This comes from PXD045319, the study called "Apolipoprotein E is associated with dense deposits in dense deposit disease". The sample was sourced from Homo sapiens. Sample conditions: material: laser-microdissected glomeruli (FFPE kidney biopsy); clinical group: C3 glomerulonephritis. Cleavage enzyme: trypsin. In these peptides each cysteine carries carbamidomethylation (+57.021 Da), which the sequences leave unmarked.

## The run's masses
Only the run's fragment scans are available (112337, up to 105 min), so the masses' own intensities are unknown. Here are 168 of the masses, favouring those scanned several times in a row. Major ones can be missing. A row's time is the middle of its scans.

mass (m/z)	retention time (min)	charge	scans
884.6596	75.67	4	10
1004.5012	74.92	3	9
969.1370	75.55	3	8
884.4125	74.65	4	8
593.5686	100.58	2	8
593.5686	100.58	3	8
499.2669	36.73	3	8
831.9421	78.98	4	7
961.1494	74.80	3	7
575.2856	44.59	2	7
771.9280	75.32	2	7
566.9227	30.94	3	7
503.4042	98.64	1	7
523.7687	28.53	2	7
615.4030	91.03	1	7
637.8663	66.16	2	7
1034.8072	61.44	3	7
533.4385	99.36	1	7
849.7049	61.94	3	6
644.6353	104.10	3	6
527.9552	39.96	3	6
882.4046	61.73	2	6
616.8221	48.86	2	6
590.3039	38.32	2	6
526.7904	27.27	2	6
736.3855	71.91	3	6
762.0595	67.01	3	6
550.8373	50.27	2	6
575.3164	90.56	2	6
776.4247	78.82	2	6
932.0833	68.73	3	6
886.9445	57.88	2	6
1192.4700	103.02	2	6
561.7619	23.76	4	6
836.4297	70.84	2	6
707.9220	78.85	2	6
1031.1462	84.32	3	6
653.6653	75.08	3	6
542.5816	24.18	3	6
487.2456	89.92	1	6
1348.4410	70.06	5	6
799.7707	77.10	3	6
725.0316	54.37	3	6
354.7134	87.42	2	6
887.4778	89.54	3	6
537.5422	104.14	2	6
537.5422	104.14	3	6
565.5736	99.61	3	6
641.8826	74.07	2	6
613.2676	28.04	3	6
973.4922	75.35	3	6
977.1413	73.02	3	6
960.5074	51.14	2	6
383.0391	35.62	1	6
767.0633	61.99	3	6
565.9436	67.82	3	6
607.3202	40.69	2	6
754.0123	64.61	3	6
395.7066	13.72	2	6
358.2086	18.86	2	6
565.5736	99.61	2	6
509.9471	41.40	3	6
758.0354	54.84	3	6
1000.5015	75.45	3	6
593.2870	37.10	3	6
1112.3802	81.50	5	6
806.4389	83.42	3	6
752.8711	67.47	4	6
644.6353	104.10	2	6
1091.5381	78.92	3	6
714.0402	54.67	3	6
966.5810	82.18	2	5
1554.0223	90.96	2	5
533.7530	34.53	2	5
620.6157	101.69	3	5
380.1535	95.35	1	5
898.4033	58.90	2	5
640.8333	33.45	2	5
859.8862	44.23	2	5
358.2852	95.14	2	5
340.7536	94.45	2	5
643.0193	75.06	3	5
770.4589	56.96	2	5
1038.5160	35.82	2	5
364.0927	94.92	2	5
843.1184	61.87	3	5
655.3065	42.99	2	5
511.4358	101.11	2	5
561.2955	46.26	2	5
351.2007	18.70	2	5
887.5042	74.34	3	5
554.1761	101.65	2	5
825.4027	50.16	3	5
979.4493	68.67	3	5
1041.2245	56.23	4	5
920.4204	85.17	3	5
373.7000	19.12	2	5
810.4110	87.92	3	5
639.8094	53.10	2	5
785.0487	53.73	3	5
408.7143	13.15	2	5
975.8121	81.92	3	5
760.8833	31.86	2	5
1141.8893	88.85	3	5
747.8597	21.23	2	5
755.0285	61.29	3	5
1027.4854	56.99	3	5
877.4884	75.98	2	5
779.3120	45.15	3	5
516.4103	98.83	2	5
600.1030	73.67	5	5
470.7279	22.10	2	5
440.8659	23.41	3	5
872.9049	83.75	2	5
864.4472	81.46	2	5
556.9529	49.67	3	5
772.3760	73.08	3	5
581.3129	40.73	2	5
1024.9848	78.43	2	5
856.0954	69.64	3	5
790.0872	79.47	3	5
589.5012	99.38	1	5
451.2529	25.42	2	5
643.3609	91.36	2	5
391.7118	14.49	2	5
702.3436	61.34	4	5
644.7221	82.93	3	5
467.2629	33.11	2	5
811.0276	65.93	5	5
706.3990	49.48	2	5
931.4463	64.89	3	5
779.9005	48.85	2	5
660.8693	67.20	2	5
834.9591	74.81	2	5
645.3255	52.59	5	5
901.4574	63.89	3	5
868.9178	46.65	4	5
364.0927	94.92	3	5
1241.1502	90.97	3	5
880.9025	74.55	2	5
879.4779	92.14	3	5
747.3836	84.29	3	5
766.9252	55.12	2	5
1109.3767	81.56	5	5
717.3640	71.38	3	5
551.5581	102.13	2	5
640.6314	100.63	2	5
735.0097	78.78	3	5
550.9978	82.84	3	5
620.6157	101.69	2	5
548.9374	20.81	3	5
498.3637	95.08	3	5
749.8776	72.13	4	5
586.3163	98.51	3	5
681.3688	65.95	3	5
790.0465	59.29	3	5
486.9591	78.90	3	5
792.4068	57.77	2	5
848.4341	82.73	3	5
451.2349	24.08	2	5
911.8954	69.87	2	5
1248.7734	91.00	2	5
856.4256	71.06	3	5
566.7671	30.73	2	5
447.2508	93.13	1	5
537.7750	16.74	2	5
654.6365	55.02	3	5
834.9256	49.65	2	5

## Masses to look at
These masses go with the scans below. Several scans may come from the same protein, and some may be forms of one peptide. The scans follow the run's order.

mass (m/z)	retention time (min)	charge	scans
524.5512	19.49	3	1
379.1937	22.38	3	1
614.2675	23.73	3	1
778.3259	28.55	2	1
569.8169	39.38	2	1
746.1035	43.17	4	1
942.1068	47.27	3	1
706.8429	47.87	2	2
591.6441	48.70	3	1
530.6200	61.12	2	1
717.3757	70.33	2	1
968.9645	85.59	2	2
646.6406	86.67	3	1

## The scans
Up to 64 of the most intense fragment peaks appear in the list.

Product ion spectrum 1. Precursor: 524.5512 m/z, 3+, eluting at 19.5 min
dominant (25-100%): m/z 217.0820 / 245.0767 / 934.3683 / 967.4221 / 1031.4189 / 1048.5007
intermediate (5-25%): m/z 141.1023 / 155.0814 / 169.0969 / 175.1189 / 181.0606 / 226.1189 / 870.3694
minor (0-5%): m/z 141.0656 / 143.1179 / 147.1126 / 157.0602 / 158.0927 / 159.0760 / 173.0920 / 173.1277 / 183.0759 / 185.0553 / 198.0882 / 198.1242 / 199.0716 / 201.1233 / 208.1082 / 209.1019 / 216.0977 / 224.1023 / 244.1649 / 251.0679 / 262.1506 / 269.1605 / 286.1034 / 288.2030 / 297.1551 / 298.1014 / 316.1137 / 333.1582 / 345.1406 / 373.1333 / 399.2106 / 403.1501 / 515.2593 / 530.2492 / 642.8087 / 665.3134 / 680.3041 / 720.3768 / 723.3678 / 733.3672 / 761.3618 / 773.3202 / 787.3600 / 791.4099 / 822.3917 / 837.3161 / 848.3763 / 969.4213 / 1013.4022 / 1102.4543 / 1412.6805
Likeliest peptide: DEAGPAPPCM[+15.9949]MHSR (95%)
From: Tubulointerstitial nephritis antigen-like (TINAGL1, Q9GZM7)
Marked peaks:
141.1023,internal PA-CO
155.0814,internal GP
158.0927,y1-NH3
169.0969,internal PA
175.1189,y1
217.0820,a2
226.1189,internal AGP
245.0767,b2
262.1506,y2
297.1551,internal AGPA
298.1014,b3-H2O
316.1137,b3
345.1406,a4
373.1333,b4
399.2106,y3
530.2492,y4
773.3202,y6-CH4SO
837.3161,y6
870.3694,y7-CH4SO
934.3683,y7
967.4221,y8-CH4SO
1013.4022,y8-H2O
1031.4189,y8
1102.4543,y9

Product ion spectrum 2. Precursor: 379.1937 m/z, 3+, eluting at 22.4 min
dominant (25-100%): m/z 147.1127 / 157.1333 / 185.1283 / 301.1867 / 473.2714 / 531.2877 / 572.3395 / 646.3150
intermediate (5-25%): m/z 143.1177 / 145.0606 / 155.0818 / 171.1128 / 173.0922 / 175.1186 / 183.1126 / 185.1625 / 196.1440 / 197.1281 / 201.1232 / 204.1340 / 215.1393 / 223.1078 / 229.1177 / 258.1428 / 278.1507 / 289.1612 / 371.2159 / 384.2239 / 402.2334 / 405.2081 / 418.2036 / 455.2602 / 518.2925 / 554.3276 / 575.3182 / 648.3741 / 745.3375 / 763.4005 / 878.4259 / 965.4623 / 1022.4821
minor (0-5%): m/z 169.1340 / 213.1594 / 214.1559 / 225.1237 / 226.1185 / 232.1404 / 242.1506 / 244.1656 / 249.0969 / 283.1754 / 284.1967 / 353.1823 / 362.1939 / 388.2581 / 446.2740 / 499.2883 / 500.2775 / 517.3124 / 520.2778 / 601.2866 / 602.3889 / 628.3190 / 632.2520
Likeliest peptide: LGSN[+0.9840]DKEIMK (99%)
From: Tubulointerstitial nephritis antigen-like (TINAGL1, Q9GZM7)
Marked peaks:
143.1177,a2
147.1127,y1
171.1128,b2
258.1428,b3
278.1507,y2
520.2778,y4
648.3741,y5
745.3375,b7
763.4005,y6
878.4259,y7
965.4623,y8
1022.4821,y9

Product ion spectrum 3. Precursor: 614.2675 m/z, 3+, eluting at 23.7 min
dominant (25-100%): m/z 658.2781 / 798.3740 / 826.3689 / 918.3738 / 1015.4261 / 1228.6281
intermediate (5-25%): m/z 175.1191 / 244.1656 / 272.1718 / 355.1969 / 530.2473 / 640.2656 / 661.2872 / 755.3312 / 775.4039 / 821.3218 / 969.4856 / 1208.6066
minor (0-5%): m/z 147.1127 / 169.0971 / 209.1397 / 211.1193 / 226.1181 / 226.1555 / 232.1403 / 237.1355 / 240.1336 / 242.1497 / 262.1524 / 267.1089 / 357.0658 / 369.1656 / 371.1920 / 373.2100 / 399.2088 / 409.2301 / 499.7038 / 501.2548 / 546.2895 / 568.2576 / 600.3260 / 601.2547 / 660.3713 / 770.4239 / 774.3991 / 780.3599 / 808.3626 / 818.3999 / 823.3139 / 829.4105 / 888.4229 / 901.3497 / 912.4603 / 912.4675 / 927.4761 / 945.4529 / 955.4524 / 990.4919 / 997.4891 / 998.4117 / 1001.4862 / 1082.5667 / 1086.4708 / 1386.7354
Against scan 1, the neutral mass is about 269.15 Da heavier. Shared peaks include scan 1's y1, y2, y3 and y4.
Likeliest peptide: ERDEAGPAPPCMMHSR (99%)
From: Tubulointerstitial nephritis antigen-like (TINAGL1, Q9GZM7)
Marked peaks:
169.0971,internal PA
175.1191,y1
226.1181,internal AGP
262.1524,y2
369.1656,b7-H2O++
399.2088,y3
499.7038,y8-NH3++
530.2473,y4
601.2547,b5
640.2656,b6-H2O
658.2781,b6
661.2872,y5
755.3312,b7
798.3740,a8
808.3626,b8-H2O
821.3218,y6
826.3689,b8
901.3497,y7-NH3
918.3738,y7
998.4117,y8-NH3
1015.4261,y8
1086.4708,y9

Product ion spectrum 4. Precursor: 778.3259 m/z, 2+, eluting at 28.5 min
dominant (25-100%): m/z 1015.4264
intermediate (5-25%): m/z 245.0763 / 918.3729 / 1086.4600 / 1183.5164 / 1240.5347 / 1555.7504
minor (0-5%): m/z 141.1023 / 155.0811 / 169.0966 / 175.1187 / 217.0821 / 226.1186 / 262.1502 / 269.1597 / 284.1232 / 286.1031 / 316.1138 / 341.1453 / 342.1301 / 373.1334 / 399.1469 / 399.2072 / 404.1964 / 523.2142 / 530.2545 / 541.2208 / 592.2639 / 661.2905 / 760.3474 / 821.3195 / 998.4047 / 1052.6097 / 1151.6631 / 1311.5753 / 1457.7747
Against scan 1, the neutral mass is about 15.99 Da lighter. The peaks in common include that scan's b2, b3, b4, y1, y2, y3 and y4. Shifted by that mass: that scan's y6 to 821.3195, y7 to 918.3729, y8 to 1015.4264, y9 to 1086.4600.
Likeliest peptide: DEAGPAPPCMMHSR (99%)
From: Tubulointerstitial nephritis antigen-like (TINAGL1, Q9GZM7)
Marked peaks:
141.1023,internal PA-CO
155.0811,internal GP
169.0966,internal PA
175.1187,y1
217.0821,a2
226.1186,internal AGP
245.0763,b2
262.1502,y2
316.1138,b3
373.1334,b4
399.2072,y3
523.2142,b6-H2O
530.2545,y4
541.2208,b6
592.2639,y10++
661.2905,y5
821.3195,y6
918.3729,y7
998.4047,y8-NH3
1015.4264,y8
1086.4600,y9
1183.5164,y10
1240.5347,y11
1311.5753,y12

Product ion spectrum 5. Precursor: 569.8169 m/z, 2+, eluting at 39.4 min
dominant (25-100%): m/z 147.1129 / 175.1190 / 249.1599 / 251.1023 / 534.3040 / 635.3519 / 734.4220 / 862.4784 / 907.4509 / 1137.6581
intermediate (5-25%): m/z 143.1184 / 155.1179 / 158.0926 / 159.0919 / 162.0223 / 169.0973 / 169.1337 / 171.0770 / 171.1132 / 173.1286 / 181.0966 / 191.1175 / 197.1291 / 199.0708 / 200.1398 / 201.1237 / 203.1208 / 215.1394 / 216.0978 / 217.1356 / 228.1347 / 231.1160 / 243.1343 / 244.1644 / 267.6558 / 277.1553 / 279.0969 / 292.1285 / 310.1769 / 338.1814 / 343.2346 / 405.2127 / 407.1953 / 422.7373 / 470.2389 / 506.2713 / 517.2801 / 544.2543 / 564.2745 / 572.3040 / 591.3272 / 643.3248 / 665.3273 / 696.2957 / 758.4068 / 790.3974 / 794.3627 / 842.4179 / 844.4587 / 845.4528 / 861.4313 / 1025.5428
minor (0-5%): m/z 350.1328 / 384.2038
Likeliest peptide: IYQVTPVYR (99%)
From: Tubulointerstitial nephritis antigen-like (TINAGL1, Q9GZM7)
Marked peaks:
158.0926,y1-NH3
169.1337,internal PV-CO
173.1286,internal VT-CO
175.1190,y1
197.1291,internal PV
200.1398,internal QV-CO
201.1237,internal VT
228.1347,internal QV
249.1599,a2
267.6558,y4++
277.1553,b2
292.1285,internal YQ
338.1814,y2
405.2127,b3
422.7373,y7-H2O++
517.2801,y4-NH3
534.3040,y4
635.3519,y5
734.4220,y6
845.4528,y7-NH3
862.4784,y7
1025.5428,y8

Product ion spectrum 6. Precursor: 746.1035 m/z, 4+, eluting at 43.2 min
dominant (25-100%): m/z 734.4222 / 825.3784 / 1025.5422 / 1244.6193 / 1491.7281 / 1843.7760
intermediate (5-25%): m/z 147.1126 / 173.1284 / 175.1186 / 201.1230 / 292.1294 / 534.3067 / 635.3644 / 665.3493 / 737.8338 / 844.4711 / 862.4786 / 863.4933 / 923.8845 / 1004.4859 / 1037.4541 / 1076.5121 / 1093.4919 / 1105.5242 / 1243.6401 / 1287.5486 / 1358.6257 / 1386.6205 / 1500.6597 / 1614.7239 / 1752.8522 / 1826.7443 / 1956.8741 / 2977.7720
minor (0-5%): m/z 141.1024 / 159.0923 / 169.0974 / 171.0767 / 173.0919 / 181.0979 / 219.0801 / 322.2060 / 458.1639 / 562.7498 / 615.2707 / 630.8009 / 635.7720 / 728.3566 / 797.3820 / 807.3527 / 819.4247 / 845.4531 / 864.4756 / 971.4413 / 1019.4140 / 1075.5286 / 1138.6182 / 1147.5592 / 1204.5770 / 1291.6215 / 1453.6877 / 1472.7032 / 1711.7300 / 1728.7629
Relative to scan 5, this peptide measures about 1842.77 Da heavier. The peaks in common include scan 5's y1, y4, y6, y7 and y8.
Likeliest peptide: RQATAHCPN[+0.9840]SYVNNNDIYQVTPVYR (98%)
From: Tubulointerstitial nephritis antigen-like (TINAGL1, Q9GZM7)
Marked peaks:
173.0919,internal AT
173.1284,internal VT-CO
175.1186,y1
201.1230,internal VT
292.1294,internal YQ
458.1639,internal NNND
534.3067,y4
562.7498,b10++
615.2707,b16+++
635.7720,b11-NH3++
665.3493,b6
734.4222,y6
797.3820,a7
807.3527,b7-H2O
825.3784,b7
844.4711,y7-H2O
845.4531,y7-NH3
862.4786,y7
1025.5422,y8
1037.4541,b9
1138.6182,y9
1287.5486,b11
1358.6257,a12
1386.6205,b12
1500.6597,b13
1614.7239,b14
1711.7300,b15-NH3
1728.7629,b15
1826.7443,b16-NH3
1843.7760,b16
1956.8741,b17

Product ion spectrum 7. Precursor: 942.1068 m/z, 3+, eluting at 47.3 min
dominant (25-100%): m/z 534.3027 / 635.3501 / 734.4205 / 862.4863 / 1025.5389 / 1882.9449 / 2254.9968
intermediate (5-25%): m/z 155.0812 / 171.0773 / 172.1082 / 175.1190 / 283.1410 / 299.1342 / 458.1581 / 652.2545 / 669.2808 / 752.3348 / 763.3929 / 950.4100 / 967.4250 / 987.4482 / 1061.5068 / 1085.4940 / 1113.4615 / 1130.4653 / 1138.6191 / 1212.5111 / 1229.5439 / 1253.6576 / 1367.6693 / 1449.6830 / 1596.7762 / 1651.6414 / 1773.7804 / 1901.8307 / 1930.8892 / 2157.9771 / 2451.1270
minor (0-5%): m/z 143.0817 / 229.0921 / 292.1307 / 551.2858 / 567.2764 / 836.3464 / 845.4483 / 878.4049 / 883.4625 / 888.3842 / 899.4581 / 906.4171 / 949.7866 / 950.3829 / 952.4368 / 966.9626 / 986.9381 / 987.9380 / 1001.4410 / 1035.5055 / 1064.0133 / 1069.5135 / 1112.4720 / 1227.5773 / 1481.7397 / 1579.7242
Compared with scan 5, the neutral mass is about 1685.68 Da heavier. The peaks in common include scan 5's y1, y4, y5, y6, y7 and y8.
Likeliest peptide: QATAHCPNSYVNNNDIYQVTPVYR (99%)
From: Tubulointerstitial nephritis antigen-like (TINAGL1, Q9GZM7)
Marked peaks:
172.1082,a2
175.1190,y1
229.0921,internal NN
283.1410,b3-H2O
292.1307,internal YQ
299.1342,internal PNS
534.3027,y4
635.3501,y5
652.2545,b6-NH3
669.2808,b6
734.4205,y6
845.4483,y7-NH3
862.4863,y7
950.3829,b9-NH3
1025.5389,y8
1069.5135,y18-H2O++
1112.4720,b10-H2O
1130.4653,b10
1138.6191,y9
1212.5111,b11-NH3
1229.5439,b11
1253.6576,y10
1481.7397,y12

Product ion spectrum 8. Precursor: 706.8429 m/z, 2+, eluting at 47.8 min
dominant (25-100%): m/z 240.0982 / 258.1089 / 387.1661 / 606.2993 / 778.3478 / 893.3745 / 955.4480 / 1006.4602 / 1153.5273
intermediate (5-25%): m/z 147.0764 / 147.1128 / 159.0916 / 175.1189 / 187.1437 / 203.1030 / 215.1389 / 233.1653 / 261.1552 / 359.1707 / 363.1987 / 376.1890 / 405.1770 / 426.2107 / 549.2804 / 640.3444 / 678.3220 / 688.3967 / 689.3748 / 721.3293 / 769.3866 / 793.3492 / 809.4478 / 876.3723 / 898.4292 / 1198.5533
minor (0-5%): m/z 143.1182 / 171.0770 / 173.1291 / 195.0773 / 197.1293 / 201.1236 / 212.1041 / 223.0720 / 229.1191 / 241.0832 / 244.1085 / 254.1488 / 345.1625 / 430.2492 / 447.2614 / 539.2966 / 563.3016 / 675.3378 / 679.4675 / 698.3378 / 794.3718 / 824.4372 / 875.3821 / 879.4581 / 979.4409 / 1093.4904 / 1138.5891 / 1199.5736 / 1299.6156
Likeliest peptide: ITGWGEETLPD[-18.0106]GR (85%)
From: Tubulointerstitial nephritis antigen-like (TINAGL1, Q9GZM7)
Marked peaks:
159.0916,immonium W
175.1189,y1
187.1437,a2
197.1293,b2-H2O
215.1389,b2
254.1488,b3-H2O
376.1890,y7-H2O++
426.2107,y4
539.2966,y5
640.3444,y6
698.3378,p-NH3++
769.3866,y7
898.4292,y8
955.4480,y9
1198.5533,y11
1299.6156,y12

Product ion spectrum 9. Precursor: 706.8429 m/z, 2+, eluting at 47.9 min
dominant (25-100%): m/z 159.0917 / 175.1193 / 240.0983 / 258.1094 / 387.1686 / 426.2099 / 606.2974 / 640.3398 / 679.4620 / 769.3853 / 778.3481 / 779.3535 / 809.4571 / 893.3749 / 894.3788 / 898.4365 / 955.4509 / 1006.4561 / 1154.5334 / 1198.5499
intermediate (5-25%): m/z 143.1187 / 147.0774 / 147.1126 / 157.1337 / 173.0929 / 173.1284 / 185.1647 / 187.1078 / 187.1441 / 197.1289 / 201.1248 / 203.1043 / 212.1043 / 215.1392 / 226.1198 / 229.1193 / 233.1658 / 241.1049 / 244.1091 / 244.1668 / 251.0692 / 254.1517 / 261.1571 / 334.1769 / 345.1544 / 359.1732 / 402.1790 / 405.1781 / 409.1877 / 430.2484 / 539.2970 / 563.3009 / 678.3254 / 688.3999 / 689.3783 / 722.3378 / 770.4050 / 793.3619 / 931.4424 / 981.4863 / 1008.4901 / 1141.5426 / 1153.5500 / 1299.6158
The same precursor as scan 8 and at about the same time. The peaks in common include scan 8's y1, y4, y5, y6, y7, y8, y9 and y11.
Likeliest peptide: ITGWGEETLPD[-18.0106]GR (85%)
From: Tubulointerstitial nephritis antigen-like (TINAGL1, Q9GZM7)
Marked peaks:
159.0917,immonium W
175.1193,y1
187.1441,a2
197.1289,b2-H2O
215.1392,b2
244.1668,a3
254.1517,b3-H2O
345.1544,internal TGW
402.1790,internal TGWG
409.1877,y4-NH3
426.2099,y4
539.2970,y5
640.3398,y6
769.3853,y7
898.4365,y8
955.4509,y9
1198.5499,y11

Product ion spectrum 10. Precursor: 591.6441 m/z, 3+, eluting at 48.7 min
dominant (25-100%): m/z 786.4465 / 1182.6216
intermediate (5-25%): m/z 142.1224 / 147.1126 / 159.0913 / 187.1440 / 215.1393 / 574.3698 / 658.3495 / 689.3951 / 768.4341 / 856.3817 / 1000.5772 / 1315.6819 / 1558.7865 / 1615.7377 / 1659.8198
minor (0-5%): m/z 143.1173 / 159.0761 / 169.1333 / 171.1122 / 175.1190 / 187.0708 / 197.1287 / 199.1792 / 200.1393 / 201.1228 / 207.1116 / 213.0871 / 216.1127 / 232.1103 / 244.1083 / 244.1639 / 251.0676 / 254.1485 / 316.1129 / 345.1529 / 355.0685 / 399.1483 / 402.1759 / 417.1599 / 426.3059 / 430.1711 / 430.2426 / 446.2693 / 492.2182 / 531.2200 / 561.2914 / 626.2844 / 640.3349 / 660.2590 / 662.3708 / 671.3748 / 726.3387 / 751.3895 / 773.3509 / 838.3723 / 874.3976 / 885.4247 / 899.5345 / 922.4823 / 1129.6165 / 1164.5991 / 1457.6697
Compared with scan 8, this peptide measures about 360.24 Da heavier. Recurring here: scan 8's b2. Shifted by that mass: that scan's y4 to 786.4465 (y7 here), y5 to 899.5345 (y8 here), y6 to 1000.5772 (y9 here), y7 to 1129.6165 (y10 here), y9 to 1315.6819 (y12 here).
Likeliest peptide: ITGWGEETLPDGRTLK (99%)
From: Tubulointerstitial nephritis antigen-like (TINAGL1, Q9GZM7)
Marked peaks:
147.1126,y1
159.0761,internal TG
159.0913,immonium W
187.0708,internal GE
187.1440,a2
197.1287,b2-H2O
213.0871,internal PD
215.1393,b2
216.1127,internal GW-CO
244.1083,internal GW
244.1639,a3
254.1485,b3-H2O
316.1129,internal GEE
402.1759,internal TGWG
417.1599,internal GEET
430.1711,internal GWGE
574.3698,y5
626.2844,b6-H2O
658.3495,y12++
671.3748,y6-H2O
689.3951,y6
751.3895,y13++
768.4341,y7-H2O
773.3509,b7
786.4465,y7
856.3817,b8-H2O
874.3976,b8
899.5345,y8
1000.5772,y9
1129.6165,y10
1315.6819,y12
1558.7865,y14
1659.8198,y15

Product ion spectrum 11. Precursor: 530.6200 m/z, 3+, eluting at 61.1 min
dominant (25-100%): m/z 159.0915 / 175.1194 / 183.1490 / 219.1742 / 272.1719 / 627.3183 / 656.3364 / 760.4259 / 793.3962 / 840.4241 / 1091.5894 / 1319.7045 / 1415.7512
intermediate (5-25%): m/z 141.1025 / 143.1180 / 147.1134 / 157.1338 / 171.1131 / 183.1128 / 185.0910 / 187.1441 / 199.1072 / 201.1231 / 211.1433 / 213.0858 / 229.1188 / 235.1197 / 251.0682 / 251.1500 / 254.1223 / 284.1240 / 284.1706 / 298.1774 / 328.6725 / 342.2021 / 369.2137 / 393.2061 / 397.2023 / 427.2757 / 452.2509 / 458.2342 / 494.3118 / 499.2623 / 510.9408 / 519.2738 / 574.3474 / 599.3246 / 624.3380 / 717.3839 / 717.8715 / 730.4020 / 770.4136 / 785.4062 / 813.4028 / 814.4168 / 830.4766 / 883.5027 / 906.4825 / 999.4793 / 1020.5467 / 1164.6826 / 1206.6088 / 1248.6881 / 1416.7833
Likeliest peptide: GGRLDGAWWFLRR (99%)
From: Tubulointerstitial nephritis antigen-like (TINAGL1, Q9GZM7)
Marked peaks:
159.0915,immonium W
175.1194,y1
254.1223,b3-NH3
427.2757,y3-NH3
499.2623,b5
574.3474,y4-NH3
599.3246,a7
627.3183,b7
760.4259,y5-NH3
785.4062,a8
813.4028,b8
999.4793,b9
1091.5894,y8
1206.6088,y9
1319.7045,y10
1415.7512,b12
Probable second peptide in the scan: TPLSALGLKPHNPADILLHPTGEPR [z=5] - b2 199.1072, y2 272.1719, y4 458.2342, y6 656.3364, y7 793.3962, y8 906.4825

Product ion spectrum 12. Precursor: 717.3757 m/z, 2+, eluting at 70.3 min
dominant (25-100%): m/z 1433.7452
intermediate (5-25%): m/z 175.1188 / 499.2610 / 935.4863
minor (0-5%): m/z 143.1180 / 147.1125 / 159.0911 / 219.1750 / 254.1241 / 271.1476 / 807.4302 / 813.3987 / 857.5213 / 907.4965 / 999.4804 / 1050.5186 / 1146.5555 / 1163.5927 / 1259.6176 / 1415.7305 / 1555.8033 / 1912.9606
Relative to scan 11, this peptide measures about 156.10 Da lighter. The peaks in common include that scan's b5, b8, b9 and y1. Moved by the same mass: scan 11's y8 to 935.4863 (y7 here), y9 to 1050.5186 (y8 here), y10 to 1163.5927 (y9 here).
Likeliest peptide: GGRLDGAWWFLR (99%)
From: Tubulointerstitial nephritis antigen-like (TINAGL1, Q9GZM7)
Marked peaks:
159.0911,immonium W
175.1188,y1
254.1241,b3-NH3
271.1476,b3
499.2610,b5
807.4302,y5
813.3987,b8
935.4863,y7
999.4804,b9
1050.5186,y8
1146.5555,b10
1163.5927,y9
1259.6176,b11
1433.7452,p

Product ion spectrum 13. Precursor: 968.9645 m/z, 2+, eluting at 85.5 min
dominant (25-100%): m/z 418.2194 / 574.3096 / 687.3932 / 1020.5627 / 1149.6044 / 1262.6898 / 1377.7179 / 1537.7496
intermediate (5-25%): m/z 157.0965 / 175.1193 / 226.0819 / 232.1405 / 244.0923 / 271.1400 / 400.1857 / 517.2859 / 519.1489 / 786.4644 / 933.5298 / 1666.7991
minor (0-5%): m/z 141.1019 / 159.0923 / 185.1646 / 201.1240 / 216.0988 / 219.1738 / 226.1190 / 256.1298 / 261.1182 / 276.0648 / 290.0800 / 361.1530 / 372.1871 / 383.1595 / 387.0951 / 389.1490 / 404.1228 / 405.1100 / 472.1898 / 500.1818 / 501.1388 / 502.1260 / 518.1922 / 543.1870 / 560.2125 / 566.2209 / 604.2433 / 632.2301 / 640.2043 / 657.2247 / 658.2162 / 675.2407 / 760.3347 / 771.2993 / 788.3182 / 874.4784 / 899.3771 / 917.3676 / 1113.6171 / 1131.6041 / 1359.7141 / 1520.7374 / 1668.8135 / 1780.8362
Likeliest peptide: GVNECDIESFVLGVWGR (99%)
From: Tubulointerstitial nephritis antigen-like (TINAGL1, Q9GZM7)
Marked peaks:
157.0965,b2
159.0923,immonium W
175.1193,y1
216.0988,internal NE-CO
226.0819,internal NE-H2O
232.1405,y2
244.0923,internal NE
271.1400,b3
276.0648,internal CD
290.0800,internal EC
372.1871,a4
383.1595,b4-NH3
387.0951,internal ECD-H2O
389.1490,internal CDI
400.1857,b4
404.1228,internal NEC
405.1100,internal ECD
418.2194,y3
517.2859,y4
518.1922,internal ECDI
519.1489,internal NECD
543.1870,b5-NH3
560.2125,b5
574.3096,y5
657.2247,b6-H2O
658.2162,b6-NH3
675.2407,b6
687.3932,y6
760.3347,a7
771.2993,b7-NH3
786.4644,y7
788.3182,b7
917.3676,b8
933.5298,y8
1020.5627,y9
1131.6041,y10-H2O
1149.6044,y10
1262.6898,y11
1359.7141,y12-H2O
1377.7179,y12
1537.7496,y13
1666.7991,y14
1780.8362,y15

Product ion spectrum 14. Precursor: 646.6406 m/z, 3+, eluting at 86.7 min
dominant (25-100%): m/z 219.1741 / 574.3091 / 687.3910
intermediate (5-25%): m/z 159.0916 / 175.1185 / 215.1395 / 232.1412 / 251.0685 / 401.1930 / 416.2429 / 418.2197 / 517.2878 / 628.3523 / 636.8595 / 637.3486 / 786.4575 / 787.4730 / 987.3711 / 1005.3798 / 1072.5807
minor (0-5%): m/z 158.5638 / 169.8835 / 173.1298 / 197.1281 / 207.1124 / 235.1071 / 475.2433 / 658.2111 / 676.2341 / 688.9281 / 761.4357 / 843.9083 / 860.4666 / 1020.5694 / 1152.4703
Relative to scan 13, this peptide measures about 0.99 Da heavier. The peaks in common include that scan's y1, y2, y3, y4, y5, y6, y7 and y9. Moved by the same mass: that scan's b6 to 676.2341.
Likeliest peptide: GVN[+0.9840]ECDIESFVLGVWGR (90%)
From: Tubulointerstitial nephritis antigen-like (TINAGL1, Q9GZM7)
Marked peaks:
159.0916,immonium W
175.1185,y1
207.1124,internal SF-CO
232.1412,y2
235.1071,internal SF
401.1930,y3-NH3
418.2197,y3
517.2878,y4
574.3091,y5
658.2111,b6-H2O
676.2341,b6
687.3910,y6
786.4575,y7
987.3711,b9-H2O
1005.3798,b9
1020.5694,y9
1152.4703,b10

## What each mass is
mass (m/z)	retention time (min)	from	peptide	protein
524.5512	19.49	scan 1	DEAGPAPPCM[+15.9949]MHSR	TINAGL1
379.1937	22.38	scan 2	LGSN[+0.9840]DKEIMK	TINAGL1
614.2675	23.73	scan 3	ERDEAGPAPPCMMHSR	TINAGL1
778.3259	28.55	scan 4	DEAGPAPPCMMHSR	TINAGL1
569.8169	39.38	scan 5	IYQVTPVYR	TINAGL1
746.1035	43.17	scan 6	RQATAHCPN[+0.9840]SYVNNNDIYQVTPVYR	TINAGL1
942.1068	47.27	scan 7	QATAHCPNSYVNNNDIYQVTPVYR	TINAGL1
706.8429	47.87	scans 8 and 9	ITGWGEETLPD[-18.0106]GR	TINAGL1
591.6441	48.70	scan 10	ITGWGEETLPDGRTLK	TINAGL1
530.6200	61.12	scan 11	GGRLDGAWWFLRR	TINAGL1
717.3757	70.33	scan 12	GGRLDGAWWFLR	TINAGL1
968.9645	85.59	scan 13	GVNECDIESFVLGVWGR	TINAGL1
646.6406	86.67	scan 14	GVN[+0.9840]ECDIESFVLGVWGR	TINAGL1

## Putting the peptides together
- Scans 1, 2, 3, 4, 5, 6, 7, 8, 9, 10, 11, 12, 13 and 14: 11 peptides of Tubulointerstitial nephritis antigen-like (TINAGL1, Q9GZM7). These scans cover residues 272-284, 299-314, 321-355, 404-419 and 442-458 of its 467 residues.